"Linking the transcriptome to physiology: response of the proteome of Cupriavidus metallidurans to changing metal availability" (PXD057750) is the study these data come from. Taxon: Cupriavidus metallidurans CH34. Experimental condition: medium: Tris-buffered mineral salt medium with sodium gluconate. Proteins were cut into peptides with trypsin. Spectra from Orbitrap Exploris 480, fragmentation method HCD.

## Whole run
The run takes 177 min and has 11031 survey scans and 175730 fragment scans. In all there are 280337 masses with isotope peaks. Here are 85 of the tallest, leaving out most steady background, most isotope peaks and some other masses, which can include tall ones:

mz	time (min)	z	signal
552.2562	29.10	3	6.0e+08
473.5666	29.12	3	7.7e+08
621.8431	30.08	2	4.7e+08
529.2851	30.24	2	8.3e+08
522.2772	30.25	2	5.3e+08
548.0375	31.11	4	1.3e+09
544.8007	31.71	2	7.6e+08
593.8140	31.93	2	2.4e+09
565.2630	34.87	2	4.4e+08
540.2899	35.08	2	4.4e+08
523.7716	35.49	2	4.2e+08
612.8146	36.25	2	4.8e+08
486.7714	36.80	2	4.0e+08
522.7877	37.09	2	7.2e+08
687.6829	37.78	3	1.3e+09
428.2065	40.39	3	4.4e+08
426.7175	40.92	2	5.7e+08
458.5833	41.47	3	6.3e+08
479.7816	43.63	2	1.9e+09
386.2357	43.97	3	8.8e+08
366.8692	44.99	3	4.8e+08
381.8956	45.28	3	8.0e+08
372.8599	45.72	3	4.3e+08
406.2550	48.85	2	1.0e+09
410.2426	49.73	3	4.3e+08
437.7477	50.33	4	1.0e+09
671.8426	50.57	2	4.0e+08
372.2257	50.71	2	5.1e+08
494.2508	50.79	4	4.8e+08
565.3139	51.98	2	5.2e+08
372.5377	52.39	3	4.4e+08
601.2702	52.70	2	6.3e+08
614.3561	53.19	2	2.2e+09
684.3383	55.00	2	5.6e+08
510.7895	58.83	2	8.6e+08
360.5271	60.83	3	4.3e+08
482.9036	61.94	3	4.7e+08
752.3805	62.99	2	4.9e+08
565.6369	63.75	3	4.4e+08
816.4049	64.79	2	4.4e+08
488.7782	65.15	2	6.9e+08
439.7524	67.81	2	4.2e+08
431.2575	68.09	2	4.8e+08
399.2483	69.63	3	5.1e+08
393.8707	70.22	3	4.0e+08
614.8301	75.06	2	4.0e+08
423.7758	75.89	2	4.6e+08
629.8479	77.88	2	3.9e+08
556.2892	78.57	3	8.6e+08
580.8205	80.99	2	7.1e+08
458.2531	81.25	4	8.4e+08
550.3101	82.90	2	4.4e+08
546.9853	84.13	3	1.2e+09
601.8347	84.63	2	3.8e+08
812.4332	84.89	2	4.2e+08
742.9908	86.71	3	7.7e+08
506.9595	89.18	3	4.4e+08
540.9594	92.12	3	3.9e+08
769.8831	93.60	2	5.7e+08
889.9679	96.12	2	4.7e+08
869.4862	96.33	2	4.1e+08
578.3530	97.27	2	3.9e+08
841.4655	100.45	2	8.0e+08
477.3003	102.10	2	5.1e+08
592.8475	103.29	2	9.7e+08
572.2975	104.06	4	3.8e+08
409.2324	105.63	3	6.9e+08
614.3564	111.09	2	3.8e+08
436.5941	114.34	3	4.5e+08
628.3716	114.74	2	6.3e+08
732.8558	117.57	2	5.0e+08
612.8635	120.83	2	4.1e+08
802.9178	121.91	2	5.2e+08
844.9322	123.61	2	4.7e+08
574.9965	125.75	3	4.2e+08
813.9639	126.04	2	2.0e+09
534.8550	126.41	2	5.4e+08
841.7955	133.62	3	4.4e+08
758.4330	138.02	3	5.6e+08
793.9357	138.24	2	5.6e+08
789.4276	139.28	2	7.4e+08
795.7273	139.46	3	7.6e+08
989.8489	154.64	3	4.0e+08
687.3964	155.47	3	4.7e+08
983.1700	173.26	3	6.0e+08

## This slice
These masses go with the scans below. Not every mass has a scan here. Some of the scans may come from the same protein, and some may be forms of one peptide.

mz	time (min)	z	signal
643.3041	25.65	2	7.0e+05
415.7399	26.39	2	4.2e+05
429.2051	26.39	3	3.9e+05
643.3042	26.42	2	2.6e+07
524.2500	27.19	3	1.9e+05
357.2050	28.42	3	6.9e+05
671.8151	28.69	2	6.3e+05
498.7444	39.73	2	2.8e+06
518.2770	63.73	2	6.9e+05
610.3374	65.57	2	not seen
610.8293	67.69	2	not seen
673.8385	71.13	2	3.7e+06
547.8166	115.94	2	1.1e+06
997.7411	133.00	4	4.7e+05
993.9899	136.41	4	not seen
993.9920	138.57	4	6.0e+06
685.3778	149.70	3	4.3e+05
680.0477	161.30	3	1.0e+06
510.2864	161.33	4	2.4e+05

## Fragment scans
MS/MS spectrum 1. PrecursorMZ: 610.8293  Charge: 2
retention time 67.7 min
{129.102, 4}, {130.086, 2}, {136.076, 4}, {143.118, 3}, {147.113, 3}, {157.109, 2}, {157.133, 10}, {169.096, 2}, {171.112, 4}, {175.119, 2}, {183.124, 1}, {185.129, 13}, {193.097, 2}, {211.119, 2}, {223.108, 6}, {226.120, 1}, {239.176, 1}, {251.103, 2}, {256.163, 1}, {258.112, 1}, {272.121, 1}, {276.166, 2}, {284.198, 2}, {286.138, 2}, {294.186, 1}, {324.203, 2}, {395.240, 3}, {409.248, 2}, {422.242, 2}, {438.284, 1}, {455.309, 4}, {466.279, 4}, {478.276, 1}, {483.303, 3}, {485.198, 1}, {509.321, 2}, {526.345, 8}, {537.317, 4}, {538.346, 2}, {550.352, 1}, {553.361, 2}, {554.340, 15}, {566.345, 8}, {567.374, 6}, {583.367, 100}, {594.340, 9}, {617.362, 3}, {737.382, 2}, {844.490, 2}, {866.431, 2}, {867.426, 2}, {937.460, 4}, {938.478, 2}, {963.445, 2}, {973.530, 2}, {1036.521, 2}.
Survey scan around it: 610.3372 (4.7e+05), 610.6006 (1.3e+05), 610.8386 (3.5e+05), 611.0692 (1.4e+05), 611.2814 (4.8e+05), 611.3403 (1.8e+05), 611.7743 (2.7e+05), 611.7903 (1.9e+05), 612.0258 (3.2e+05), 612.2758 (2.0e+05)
First choice: ALVAQ[+0.9840]AAADYVK
Confidence in the match: high
Could also be: n/a
Source protein: Ribose-5-phosphate isomerase A (cbbI2, Q1LLK9)
Annotated peaks: y1 (147.113) | y3 (409.248) | y7 (737.382) | y8 (866.431) | y9 (937.460) | y10 (1036.521) | b2 (185.129) | b3 (284.198) | y1-H2O (129.102) | y1-NH3 (130.086) | a2 (157.133) | Imm-Y (136.076)

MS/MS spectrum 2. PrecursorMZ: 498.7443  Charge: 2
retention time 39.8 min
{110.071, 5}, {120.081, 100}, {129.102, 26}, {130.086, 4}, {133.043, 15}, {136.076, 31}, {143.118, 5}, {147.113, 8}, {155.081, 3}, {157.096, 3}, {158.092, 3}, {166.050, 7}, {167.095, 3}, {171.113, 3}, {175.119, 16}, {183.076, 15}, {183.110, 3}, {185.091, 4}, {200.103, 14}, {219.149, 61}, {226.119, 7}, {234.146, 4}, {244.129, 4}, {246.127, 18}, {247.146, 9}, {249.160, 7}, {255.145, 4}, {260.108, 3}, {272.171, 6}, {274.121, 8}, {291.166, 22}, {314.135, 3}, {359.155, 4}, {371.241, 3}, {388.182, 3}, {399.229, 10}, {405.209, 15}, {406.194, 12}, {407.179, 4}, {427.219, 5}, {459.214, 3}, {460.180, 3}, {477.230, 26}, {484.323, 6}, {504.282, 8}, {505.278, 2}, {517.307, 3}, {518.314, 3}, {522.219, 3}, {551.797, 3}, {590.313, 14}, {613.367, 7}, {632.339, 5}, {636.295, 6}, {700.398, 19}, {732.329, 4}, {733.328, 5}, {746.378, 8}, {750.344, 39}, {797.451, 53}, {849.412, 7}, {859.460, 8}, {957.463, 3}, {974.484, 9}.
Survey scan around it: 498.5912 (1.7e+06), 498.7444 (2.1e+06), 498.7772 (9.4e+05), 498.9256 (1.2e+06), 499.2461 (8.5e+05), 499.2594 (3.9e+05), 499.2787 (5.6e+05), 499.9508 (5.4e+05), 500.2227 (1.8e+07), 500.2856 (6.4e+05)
First choice: FVC[+57.0215]IADGSK
Confidence in the match: very high
Could also be: n/a
Source protein: Ribose-5-phosphate isomerase A (cbbI2, Q1LLK9)
Annotated peaks: y1 (147.113) | y2 (234.146) | y3 (291.166) | y4 (406.194) | y5 (477.230) | y6 (590.313) | y7 (750.344) | y8 (849.412) | b2 (247.146) | b3 (407.179) | y1-H2O (129.102) | y1-NH3 (130.086) | y4-H2O (388.182) | y7-H2O (732.329) | a2 (219.149) | int C[+57.0215]I-CO (246.127) | int VC[+57.0215] (260.108) | int C[+57.0215]I (274.121) | Imm-F (120.081) | Imm-C(cam) (133.043)
Further peaks fit a co-eluting peptide: AQPSELVPR (2+), giving y1 (175.119) | b2 (200.103) | y2 (272.171) | y3 (371.241) | y4 (484.323) | y5 (613.367) | y6 (700.398) | y7 (797.451)

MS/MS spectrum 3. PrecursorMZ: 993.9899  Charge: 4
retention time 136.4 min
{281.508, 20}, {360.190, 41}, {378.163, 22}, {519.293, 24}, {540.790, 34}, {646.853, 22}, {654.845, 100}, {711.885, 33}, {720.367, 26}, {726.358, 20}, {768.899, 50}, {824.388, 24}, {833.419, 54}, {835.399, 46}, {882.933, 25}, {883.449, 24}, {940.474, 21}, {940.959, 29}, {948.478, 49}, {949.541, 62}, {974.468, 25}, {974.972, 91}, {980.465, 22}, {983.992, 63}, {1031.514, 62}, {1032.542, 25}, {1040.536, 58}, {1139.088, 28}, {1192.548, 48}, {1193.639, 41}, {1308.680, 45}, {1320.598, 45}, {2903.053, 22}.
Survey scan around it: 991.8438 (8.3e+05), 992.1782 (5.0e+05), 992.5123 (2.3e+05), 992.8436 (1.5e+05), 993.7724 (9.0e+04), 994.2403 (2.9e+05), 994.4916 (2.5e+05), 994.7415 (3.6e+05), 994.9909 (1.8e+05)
First choice: RLQQHGFNVLDLN[+0.9840]EVDSIPVYVDGADEIDNSGAMIK
Confidence in the match: moderate
Could also be: n/a
Source protein: Ribose-5-phosphate isomerase A (cbbI2, Q1LLK9), if the peptide is right
Annotated peaks: y5 (519.293) | y7 (720.367) | y8 (835.399) | y9 (948.478) | y11 (1192.548) | y13 (1320.598) | b9(2+) (540.790) | b10 (1193.639) | b11 (1308.680) | b11(2+) (654.845) | b13(2+) (768.899) | b14(2+) (833.419) | b16(2+) (940.474) | b17(2+) (983.992) | b18(2+) (1040.536) | b19(3+) (726.358) | b17-H2O(2+) (974.972) | b18-H2O(2+) (1031.514) | int PVY (360.190) | int YVD (378.163)

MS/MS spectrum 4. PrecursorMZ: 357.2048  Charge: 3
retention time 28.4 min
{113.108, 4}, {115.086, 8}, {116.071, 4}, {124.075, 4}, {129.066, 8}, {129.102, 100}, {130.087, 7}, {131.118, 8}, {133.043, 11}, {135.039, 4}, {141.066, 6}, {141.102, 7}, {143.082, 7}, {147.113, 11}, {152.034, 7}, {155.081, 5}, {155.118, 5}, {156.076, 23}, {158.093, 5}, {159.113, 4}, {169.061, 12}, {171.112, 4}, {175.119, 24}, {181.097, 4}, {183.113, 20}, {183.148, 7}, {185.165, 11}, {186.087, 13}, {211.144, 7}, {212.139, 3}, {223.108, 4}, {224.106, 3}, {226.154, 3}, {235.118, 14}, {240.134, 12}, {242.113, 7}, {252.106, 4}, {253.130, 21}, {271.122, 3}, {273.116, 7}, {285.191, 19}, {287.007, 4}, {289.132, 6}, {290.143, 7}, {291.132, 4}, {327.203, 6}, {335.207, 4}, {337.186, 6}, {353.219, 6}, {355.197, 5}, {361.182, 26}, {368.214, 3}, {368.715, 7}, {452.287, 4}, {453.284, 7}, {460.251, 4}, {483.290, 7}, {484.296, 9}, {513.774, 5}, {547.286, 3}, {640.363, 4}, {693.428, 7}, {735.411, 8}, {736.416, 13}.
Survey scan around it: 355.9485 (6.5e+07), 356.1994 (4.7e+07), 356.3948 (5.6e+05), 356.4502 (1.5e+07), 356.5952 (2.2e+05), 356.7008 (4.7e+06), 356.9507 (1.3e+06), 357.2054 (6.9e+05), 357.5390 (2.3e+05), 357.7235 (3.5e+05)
First choice: [-18.0106]-EKIVASVADR
Confidence in the match: moderate
Could also be: n/a
Source protein: Ribose-5-phosphate isomerase A (cbbI2, Q1LLK9), if the peptide is right
Annotated peaks: y1 (175.119) | y2 (290.143) | y3 (361.182) | y3(2+) (181.097) | y4 (460.251) | y5 (547.286) | b2 (240.134) | b3 (353.219) | b4 (452.287) | y1-NH3 (158.093) | y2-NH3 (273.116) | b2-NH3 (223.108) | b3-H2O (335.207) | a2 (212.139)

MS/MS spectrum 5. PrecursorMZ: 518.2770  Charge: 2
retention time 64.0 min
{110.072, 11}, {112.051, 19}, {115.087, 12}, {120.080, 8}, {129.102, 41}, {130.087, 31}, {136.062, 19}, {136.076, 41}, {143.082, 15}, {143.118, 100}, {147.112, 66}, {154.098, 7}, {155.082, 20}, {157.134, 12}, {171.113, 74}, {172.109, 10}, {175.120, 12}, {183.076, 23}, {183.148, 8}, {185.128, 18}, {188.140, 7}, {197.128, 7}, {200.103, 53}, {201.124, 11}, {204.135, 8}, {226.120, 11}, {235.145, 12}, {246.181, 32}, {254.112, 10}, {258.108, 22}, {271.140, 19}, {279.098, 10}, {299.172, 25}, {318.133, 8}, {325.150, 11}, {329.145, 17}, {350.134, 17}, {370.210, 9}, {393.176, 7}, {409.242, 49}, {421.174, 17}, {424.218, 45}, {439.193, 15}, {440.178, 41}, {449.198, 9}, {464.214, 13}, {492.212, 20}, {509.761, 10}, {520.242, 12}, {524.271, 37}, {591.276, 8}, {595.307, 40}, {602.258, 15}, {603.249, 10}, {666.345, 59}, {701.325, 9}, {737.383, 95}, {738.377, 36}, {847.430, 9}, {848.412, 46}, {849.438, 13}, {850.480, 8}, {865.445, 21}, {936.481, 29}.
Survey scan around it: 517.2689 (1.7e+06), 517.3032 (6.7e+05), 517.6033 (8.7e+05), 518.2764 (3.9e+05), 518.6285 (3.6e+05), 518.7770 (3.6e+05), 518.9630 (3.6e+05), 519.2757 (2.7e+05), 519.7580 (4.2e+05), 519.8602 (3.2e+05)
Relative to scan 1, this peptide measures about 185.10 Da lighter. Recurring here: scan 1's y1, y3 and y7.
First choice: VAQAAADYVK
Confidence in the match: very high
Could also be: n/a
Source protein: Ribose-5-phosphate isomerase A (cbbI2, Q1LLK9)
Annotated peaks: y1 (147.112) | y2 (246.181) | y3 (409.242) | y4 (524.271) | y5 (595.307) | y6 (666.345) | y7 (737.383) | y8 (865.445) | y9 (936.481) | b2 (171.113) | b3 (299.172) | b4 (370.210) | y1-H2O (129.102) | y1-NH3 (130.087) | y8-H2O (847.430) | y8-NH3 (848.412) | b5-NH3 (424.218) | a2 (143.118) | p-NH3(2+) (509.761) | int AA-CO (115.087) | int AA (143.082) | int AQ-CO (172.109) | int AQ (200.103) | int AAD (258.108) | int AQA (271.140) | int DY (279.098) | int AAAD (329.145) | int ADY (350.134) | int AADY (421.174) | Imm-Y (136.076)

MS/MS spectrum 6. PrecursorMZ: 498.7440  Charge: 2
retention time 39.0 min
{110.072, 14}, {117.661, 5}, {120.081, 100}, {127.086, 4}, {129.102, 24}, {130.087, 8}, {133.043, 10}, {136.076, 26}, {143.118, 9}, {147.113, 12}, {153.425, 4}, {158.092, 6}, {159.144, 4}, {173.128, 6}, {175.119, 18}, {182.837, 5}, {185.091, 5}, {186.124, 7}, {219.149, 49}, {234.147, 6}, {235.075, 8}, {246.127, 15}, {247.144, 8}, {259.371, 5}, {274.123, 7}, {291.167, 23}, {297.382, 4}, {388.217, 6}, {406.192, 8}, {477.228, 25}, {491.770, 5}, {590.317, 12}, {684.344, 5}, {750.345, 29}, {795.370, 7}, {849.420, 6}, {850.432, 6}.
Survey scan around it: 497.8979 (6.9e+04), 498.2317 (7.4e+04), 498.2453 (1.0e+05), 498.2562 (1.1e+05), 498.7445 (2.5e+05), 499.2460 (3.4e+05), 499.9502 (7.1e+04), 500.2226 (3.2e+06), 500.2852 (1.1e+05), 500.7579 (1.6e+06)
The same precursor as scan 2. Recurring here: that scan's y1, y2, y3, y4, y5, y6, y7 and y8.
First choice: FVC[+57.0215]IADGSK
Confidence in the match: very high
Could also be: n/a
Source protein: Ribose-5-phosphate isomerase A (cbbI2, Q1LLK9)
Annotated peaks: y1 (147.113) | y2 (234.147) | y3 (291.167) | y4 (406.192) | y5 (477.228) | y6 (590.317) | y7 (750.345) | y8 (849.420) | b2 (247.144) | y1-H2O (129.102) | y1-NH3 (130.087) | a2 (219.149) | int C[+57.0215]I-CO (246.127) | int C[+57.0215]I (274.123) | Imm-F (120.081) | Imm-C(cam) (133.043)

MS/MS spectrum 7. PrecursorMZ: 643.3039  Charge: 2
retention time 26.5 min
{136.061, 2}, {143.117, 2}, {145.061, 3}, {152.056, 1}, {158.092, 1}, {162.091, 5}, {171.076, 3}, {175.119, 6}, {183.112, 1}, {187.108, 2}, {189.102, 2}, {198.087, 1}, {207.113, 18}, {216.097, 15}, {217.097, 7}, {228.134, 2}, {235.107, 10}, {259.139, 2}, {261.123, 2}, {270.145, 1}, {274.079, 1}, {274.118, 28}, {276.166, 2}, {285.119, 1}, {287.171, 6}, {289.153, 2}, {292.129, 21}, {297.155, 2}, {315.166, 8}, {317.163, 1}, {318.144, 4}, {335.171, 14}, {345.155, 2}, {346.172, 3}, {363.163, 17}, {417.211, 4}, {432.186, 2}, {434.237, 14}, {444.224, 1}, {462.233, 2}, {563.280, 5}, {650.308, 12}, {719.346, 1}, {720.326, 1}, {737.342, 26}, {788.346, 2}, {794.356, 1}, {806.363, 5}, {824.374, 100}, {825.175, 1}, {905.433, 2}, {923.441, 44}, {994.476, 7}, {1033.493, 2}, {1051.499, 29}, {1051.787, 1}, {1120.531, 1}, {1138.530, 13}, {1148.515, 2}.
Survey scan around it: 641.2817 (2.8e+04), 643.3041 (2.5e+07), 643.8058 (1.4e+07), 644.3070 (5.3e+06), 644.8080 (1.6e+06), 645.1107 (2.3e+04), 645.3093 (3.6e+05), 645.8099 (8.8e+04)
First choice: FSGAVSSSEASTR
Confidence in the match: very high
Could also be: n/a
Source protein: Ribose-5-phosphate isomerase A (cbbI2, Q1LLK9)
Annotated peaks: y1 (175.119) | y2 (276.166) | y4 (434.237) | y5 (563.280) | y6 (650.308) | y7 (737.342) | y8 (824.374) | y9 (923.441) | y10 (994.476) | y11 (1051.499) | y12 (1138.530) | b2 (235.107) | b3 (292.129) | b4 (363.163) | b5 (462.233) | y1-NH3 (158.092) | y2-NH3 (259.139) | y3-NH3 (346.172) | y4-NH3 (417.211) | y8-H2O (806.363) | y9-H2O (905.433) | y11-H2O (1033.493) | b2-H2O (217.097) | b3-H2O (274.118) | b4-H2O (345.155) | b5-H2O (444.224) | a2 (207.113) | a4 (335.171) | int SG (145.061) | int VS (187.108) | int SGA-H2O (198.087) | int SGA (216.097) | int GAV (228.134) | int SGAV (315.166)

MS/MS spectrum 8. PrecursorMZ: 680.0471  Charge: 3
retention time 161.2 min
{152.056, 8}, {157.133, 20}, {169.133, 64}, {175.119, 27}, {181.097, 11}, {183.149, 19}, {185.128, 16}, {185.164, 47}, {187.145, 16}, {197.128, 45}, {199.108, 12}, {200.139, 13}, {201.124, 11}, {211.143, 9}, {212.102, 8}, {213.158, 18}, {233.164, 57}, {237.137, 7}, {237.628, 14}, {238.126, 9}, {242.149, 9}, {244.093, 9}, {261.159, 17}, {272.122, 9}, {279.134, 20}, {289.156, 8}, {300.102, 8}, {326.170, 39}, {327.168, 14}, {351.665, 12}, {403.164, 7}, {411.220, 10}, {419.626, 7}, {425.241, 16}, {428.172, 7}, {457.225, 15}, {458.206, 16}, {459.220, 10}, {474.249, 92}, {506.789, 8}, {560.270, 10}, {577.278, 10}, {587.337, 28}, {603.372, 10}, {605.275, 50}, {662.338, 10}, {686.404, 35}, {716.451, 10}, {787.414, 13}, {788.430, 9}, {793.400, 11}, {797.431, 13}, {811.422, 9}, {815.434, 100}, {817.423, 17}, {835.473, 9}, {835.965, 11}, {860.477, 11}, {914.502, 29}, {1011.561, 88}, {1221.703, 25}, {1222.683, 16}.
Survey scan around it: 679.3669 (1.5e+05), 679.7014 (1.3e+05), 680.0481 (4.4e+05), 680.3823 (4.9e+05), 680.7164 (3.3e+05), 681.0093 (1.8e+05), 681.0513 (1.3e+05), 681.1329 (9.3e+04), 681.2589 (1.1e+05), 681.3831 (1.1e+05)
First choice: LVPTMGAFPLPVEVIPMAR
Confidence in the match: very high
Could also be: n/a
Source protein: Ribose-5-phosphate isomerase A (cbbI2, Q1LLK9)
Annotated peaks: y1 (175.119) | y4 (474.249) | y4(2+) (237.628) | y5 (587.337) | y6 (686.404) | y7 (815.434) | y8 (914.502) | y9 (1011.561) | y11 (1221.703) | b2 (213.158) | b8 (817.423) | y4-NH3 (457.225) | y7-H2O (797.431) | a2 (185.164) | int VP-CO (169.133) | int PT-H2O (181.097) | int PL-CO (183.149) | int VP (197.128) | int PT (199.108) | int PL (211.143) | int PVE (326.170) | int PVEV (425.241) | int PTMGA (458.206) | int PTMGAF (605.275)

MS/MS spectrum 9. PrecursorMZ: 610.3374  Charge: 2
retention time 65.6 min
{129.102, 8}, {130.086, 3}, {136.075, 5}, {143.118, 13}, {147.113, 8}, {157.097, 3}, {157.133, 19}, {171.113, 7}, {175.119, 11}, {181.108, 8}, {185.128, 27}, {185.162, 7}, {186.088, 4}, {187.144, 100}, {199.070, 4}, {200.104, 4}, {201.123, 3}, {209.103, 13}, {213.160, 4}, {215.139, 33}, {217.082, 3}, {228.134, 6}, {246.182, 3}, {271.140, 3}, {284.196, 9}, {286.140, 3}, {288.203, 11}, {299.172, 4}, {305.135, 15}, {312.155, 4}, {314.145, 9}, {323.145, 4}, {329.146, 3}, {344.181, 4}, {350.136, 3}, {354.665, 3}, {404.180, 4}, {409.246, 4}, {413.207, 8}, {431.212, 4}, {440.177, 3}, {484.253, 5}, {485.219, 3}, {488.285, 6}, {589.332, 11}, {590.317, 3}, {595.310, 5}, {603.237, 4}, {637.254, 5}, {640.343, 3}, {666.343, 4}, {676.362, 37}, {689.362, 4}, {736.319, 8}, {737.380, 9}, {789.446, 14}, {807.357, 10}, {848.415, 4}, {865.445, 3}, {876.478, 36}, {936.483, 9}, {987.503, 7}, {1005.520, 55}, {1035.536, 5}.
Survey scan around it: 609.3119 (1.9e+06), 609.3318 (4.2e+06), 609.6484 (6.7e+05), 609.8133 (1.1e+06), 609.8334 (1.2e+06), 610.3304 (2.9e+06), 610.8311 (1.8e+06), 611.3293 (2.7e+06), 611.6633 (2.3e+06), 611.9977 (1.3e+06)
Against scan 1, this peptide measures about 0.98 Da lighter. Shared peaks include that scan's b2, b3, y1, y3 and y7. Shifted by that mass: that scan's y8 to 865.445, y9 to 936.483, y10 to 1035.536.
First choice: ALVAQAAADYVK
Confidence in the match: very high
Could also be: n/a
Source protein: Ribose-5-phosphate isomerase A (cbbI2, Q1LLK9)
Annotated peaks: y1 (147.113) | y2 (246.182) | y3 (409.246) | y5 (595.310) | y6 (666.343) | y7 (737.380) | y8 (865.445) | y9 (936.483) | y10 (1035.536) | b2 (185.128) | b3 (284.196) | y1-H2O (129.102) | y1-NH3 (130.086) | y8-NH3 (848.415) | a2 (157.133) | Imm-Y (136.075)

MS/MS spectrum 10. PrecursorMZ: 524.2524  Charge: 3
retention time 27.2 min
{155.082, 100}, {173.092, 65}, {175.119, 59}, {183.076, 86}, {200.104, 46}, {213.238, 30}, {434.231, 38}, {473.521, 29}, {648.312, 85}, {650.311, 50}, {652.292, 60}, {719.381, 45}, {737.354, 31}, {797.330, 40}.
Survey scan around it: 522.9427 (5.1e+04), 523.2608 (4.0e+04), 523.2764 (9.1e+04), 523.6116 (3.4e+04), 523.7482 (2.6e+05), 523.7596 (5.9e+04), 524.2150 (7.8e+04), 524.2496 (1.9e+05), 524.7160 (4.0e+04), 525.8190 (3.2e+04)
Compared with scan 7, the neutral mass is about 285.14 Da heavier. Recurring here: scan 7's y1 and y6. Moved by the same mass: scan 7's b4 to 648.312 (b6 here).
First choice: ERFSGAVSSSEASTR
Confidence in the match: high
Could also be: n/a
Source protein: Ribose-5-phosphate isomerase A (cbbI2, Q1LLK9)
Annotated peaks: y1 (175.119) | y6 (650.311) | b6 (648.312)

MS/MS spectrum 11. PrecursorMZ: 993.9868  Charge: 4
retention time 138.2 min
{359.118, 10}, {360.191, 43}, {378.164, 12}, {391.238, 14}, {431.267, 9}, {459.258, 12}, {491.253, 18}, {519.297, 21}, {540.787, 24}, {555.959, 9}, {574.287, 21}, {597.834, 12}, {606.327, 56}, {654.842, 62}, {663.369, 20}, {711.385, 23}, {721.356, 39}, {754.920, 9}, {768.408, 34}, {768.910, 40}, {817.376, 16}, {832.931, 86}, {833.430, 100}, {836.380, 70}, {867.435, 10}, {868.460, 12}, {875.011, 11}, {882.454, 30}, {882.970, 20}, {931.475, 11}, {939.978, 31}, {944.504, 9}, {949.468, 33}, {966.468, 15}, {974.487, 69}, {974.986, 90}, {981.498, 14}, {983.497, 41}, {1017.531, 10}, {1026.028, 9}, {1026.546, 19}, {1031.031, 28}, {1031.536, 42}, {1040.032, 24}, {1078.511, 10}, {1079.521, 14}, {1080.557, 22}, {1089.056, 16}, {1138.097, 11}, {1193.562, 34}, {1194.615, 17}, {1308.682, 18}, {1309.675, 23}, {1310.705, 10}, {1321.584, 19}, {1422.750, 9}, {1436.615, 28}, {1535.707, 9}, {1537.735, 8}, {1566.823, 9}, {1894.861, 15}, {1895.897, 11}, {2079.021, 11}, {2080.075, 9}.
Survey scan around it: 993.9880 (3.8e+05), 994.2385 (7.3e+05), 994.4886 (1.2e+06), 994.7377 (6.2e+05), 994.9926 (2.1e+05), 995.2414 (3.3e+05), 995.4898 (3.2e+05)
First choice: RLQQHGFNVLDLNEVDSIPVYVDGADEIDN[+0.9840]SGAMIK
Confidence in the match: very high
Could also be: n/a
Source protein: Ribose-5-phosphate isomerase A (cbbI2, Q1LLK9)
Annotated peaks: y3 (391.238) | y5 (519.297) | y6 (606.327) | y7 (721.356) | y8 (836.380) | y9 (949.468) | y10 (1078.511) | y13 (1321.584) | y14 (1436.615) | y15 (1535.707) | y18 (1894.861) | b5 (663.369) | b8 (981.498) | b8(2+) (491.253) | b9 (1080.557) | b9(2+) (540.787) | b11 (1308.682) | b11(2+) (654.842) | b12(2+) (711.385) | b13(2+) (768.408) | b14(2+) (832.931) | b15(2+) (882.454) | b16(2+) (939.978) | b17(2+) (983.497) | b18(2+) (1040.032) | b20(2+) (1138.097) | b16-NH3(2+) (931.475) | b17-H2O(2+) (974.487) | b17-NH3(2+) (974.986) | b18-H2O(2+) (1031.031) | b18-NH3(2+) (1031.536) | int DGAD (359.118) | int PVY (360.191) | int YVD (378.164) | int PVYV (459.258) | int PVYVD (574.287) | b13(2+) iso1 (768.910) | b14(2+) iso1 (833.430) | b11 iso1 (1309.675)

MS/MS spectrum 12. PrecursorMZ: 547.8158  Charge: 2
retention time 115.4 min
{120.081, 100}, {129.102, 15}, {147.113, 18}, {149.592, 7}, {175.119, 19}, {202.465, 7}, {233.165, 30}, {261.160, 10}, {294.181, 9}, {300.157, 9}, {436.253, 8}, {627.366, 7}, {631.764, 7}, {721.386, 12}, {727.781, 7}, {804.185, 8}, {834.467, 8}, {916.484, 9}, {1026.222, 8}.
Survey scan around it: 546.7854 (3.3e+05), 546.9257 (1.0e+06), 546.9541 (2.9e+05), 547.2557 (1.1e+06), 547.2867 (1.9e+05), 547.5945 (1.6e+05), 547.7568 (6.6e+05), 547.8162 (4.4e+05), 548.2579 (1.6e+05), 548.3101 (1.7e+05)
First choice: LFIDAVAAFK
Confidence in the match: very high
Could also be: n/a
Source protein: Ribose-5-phosphate isomerase A (cbbI2, Q1LLK9)
Annotated peaks: y1 (147.113) | y2 (294.181) | y4 (436.253) | y7 (721.386) | y8 (834.467) | b2 (261.160) | y1-H2O (129.102) | a2 (233.165) | int IDA (300.157) | Imm-F (120.081)

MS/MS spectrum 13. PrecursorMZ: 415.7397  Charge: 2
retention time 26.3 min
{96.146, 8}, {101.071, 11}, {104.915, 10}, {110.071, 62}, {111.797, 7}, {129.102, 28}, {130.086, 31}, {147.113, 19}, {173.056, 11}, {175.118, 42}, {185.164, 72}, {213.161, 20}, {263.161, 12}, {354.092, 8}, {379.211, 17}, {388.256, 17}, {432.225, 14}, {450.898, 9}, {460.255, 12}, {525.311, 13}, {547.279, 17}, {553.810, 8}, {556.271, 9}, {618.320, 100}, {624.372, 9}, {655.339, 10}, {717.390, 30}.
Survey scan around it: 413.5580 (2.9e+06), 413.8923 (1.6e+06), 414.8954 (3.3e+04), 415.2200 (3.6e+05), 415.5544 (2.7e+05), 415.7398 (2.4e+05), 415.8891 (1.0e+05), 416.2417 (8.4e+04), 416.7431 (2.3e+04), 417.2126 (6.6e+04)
First choice: IVASVADR
Confidence in the match: high
Could also be: n/a
Source protein: Ribose-5-phosphate isomerase A (cbbI2, Q1LLK9)
Annotated peaks: y1 (175.118) | y4 (460.255) | y5 (547.279) | y6 (618.320) | y7 (717.390) | b2 (213.161) | a2 (185.164)

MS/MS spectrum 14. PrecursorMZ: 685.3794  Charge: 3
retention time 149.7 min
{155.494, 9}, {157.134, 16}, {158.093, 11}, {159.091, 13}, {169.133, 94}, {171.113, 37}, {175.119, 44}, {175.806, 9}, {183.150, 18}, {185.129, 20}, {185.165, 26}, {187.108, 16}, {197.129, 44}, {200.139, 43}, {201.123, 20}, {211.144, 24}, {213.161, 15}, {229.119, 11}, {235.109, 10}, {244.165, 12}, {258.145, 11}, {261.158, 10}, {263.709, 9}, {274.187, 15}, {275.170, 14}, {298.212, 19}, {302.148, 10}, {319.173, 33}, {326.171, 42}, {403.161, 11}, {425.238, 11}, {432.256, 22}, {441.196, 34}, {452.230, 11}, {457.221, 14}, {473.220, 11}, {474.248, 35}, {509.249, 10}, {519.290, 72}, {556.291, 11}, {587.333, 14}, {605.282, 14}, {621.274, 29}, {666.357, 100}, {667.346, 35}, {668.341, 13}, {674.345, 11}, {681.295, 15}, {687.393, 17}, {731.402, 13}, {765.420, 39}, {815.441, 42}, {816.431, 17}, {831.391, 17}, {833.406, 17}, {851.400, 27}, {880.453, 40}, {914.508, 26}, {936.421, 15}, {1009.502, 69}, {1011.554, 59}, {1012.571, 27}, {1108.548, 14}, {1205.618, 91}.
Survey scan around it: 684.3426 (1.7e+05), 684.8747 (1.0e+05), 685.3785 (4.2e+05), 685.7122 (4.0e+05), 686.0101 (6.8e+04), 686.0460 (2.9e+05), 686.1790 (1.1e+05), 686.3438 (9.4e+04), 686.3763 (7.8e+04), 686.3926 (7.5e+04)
Compared with scan 8, the neutral mass is about 16.00 Da heavier. Recurring here: scan 8's b2, y1, y4, y5, y7, y8 and y9.
First choice: LVPTM[+15.9949]GAFPLPVEVIPMAR
Confidence in the match: high
Could also be: n/a
Source protein: Ribose-5-phosphate isomerase A (cbbI2, Q1LLK9)
Annotated peaks: y1 (175.119) | y4 (474.248) | y5 (587.333) | y7 (815.441) | y8 (914.508) | y9 (1011.554) | b2 (213.161) | y1-NH3 (158.093) | y4-NH3 (457.221) | b7-H2O (668.341) | a2 (185.165)

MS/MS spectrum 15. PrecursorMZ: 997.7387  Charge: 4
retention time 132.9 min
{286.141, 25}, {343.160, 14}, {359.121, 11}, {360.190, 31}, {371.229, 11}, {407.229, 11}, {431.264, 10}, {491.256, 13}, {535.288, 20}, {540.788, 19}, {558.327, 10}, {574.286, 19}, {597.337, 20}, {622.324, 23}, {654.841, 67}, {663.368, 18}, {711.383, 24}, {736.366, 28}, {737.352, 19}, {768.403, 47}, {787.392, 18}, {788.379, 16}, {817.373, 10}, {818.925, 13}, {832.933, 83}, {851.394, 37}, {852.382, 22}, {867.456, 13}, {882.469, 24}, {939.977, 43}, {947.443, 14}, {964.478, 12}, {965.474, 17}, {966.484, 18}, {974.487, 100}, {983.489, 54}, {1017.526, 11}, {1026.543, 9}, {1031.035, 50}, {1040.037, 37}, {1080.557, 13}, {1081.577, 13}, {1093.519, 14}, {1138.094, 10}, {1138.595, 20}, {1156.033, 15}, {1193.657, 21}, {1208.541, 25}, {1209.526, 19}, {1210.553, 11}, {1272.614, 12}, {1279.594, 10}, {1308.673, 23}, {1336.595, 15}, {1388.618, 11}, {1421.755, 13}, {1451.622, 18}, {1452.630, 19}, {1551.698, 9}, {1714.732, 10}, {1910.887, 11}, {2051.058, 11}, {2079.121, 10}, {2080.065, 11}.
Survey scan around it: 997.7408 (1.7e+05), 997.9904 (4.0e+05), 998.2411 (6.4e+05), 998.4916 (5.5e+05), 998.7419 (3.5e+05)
Compared with scan 11, the neutral mass is about 15.01 Da heavier. The peaks in common include scan 11's b12(2+), b13(2+), b14(2+), b15(2+), b16(2+), b17(2+), b18(2+) and b20(2+). Shifted by that mass: scan 11's y7 to 736.366, y8 to 851.394, y9 to 964.478, y10 to 1093.519, y13 to 1336.595.
First choice: RLQQHGFNVLDLNEVDSIPVYVDGADEIDNSGAM[+15.9949]IK
Confidence in the match: very high
Could also be: n/a
Source protein: Ribose-5-phosphate isomerase A (cbbI2, Q1LLK9)
Annotated peaks: y3 (407.229) | y5 (535.288) | y6 (622.324) | y7 (736.366) | y8 (851.394) | y9 (964.478) | y10 (1093.519) | y11 (1208.541) | y12 (1279.594) | y13 (1336.595) | y14 (1451.622) | b5 (663.368) | b7 (867.456) | b8(2+) (491.256) | b9 (1080.557) | b9(2+) (540.788) | b10 (1193.657) | b10(2+) (597.337) | b11 (1308.673) | b11(2+) (654.841) | b12 (1421.755) | b12(2+) (711.383) | b13(2+) (768.403) | b14(2+) (832.933) | b15(2+) (882.469) | b16(2+) (939.977) | b17(2+) (983.489) | b18(2+) (1040.037) | b20(2+) (1138.094) | y6-CH4SO (558.327) | y8-CH4SO (787.392) | y9-NH3 (947.443) | y13-CH4SO (1272.614) | b17-H2O(2+) (974.487) | b18-H2O(2+) (1031.035) | int DLN (343.160) | int DGAD (359.121) | int PVY (360.190) | int PVYVD (574.286) | b20(2+) iso1 (1138.595) | y14 iso1 (1452.630)

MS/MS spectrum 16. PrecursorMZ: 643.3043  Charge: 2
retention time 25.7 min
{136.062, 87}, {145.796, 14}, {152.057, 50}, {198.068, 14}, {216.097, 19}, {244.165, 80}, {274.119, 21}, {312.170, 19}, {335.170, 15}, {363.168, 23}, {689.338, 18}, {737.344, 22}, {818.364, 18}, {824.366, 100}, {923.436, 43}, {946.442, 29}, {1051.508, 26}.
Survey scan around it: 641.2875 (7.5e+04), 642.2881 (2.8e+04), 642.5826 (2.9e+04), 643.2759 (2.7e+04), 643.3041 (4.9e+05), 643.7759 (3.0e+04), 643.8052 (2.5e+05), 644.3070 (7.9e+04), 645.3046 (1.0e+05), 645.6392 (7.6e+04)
Same precursor as scan 7. Recurring here: scan 7's b4, y7, y8, y9 and y11.
First choice: FSGAVSSSEASTR
Confidence in the match: high
Could also be: n/a
Source protein: Ribose-5-phosphate isomerase A (cbbI2, Q1LLK9)
Annotated peaks: y7 (737.344) | y8 (824.366) | y9 (923.436) | y11 (1051.508) | b4 (363.168) | b3-H2O (274.119) | a4 (335.170) | int SGA (216.097)

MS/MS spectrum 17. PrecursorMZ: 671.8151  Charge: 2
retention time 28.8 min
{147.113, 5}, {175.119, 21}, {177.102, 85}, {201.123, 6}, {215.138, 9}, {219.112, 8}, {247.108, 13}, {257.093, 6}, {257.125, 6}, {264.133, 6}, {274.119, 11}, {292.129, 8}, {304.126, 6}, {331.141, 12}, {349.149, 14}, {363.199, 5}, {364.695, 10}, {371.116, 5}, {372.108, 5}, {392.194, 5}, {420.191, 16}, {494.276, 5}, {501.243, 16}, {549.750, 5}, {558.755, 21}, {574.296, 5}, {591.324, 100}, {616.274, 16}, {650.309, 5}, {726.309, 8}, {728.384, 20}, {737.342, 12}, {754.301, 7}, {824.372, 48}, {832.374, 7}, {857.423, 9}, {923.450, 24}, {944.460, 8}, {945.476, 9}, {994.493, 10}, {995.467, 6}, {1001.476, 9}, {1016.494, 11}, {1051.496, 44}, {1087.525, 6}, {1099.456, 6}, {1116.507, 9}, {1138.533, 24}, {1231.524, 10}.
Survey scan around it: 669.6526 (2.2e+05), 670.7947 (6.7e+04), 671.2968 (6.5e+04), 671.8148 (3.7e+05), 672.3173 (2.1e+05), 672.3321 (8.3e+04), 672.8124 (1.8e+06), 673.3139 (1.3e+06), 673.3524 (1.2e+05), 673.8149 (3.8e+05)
Compared with scan 16, the neutral mass is about 57.02 Da heavier. The peaks in common include that scan's y7, y8, y9 and y11. Moved by the same mass: scan 16's b4 to 420.191.
First choice: [+57.0215]-FSGAVSSSEASTR
Confidence in the match: moderate
Could also be: n/a
Source protein: Ribose-5-phosphate isomerase A (cbbI2, Q1LLK9), if the peptide is right
Annotated peaks: y1 (175.119) | y3 (363.199) | y6 (650.309) | y7 (737.342) | y8 (824.372) | y9 (923.450) | y10 (994.493) | y11 (1051.496) | y12 (1138.533) | b2 (292.129) | b3 (349.149) | b4 (420.191) | b2-H2O (274.119) | b3-H2O (331.141) | b5-H2O (501.243) | a1 (177.102) | a2 (264.133) | a4 (392.194)

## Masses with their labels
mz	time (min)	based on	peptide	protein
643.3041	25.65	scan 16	FSGAVSSSEASTR	cbbI2
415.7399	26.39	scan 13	IVASVADR	cbbI2
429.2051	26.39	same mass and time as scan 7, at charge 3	FSGAVSSSEASTR	cbbI2
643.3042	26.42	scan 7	FSGAVSSSEASTR	cbbI2
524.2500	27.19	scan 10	ERFSGAVSSSEASTR	cbbI2
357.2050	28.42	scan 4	[-18.0106]-EKIVASVADR (uncertain)	cbbI2, if the peptide is right
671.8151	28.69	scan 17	[+57.0215]-FSGAVSSSEASTR (uncertain)	cbbI2, if the peptide is right
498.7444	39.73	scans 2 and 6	FVC[+57.0215]IADGSK	cbbI2
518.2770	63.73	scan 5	VAQAAADYVK	cbbI2
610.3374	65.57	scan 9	ALVAQAAADYVK	cbbI2
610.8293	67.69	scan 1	ALVAQ[+0.9840]AAADYVK	cbbI2
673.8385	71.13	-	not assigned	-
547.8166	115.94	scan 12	LFIDAVAAFK	cbbI2
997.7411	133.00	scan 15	RLQQHGFNVLDLNEVDSIPVYVDGADEIDNSGAM[+15.9949]IK	cbbI2
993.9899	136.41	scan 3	RLQQHGFNVLDLN[+0.9840]EVDSIPVYVDGADEIDNSGAMIK (uncertain)	cbbI2, if the peptide is right
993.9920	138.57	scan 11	RLQQHGFNVLDLNEVDSIPVYVDGADEIDN[+0.9840]SGAMIK	cbbI2
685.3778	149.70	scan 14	LVPTM[+15.9949]GAFPLPVEVIPMAR	cbbI2
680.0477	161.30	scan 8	LVPTMGAFPLPVEVIPMAR	cbbI2
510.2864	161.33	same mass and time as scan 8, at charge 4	LVPTMGAFPLPVEVIPMAR	cbbI2

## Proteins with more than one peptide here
- Scans 1, 2, 5, 6, 7, 8, 9, 10, 11, 12, 13, 14, 15 and 16: 9 peptides of Ribose-5-phosphate isomerase A (cbbI2, Q1LLK9). These scans cover residues 8-19, 38-98 and 109-144 of its 228 residues. Scans 3, 4 and 17 may belong here too.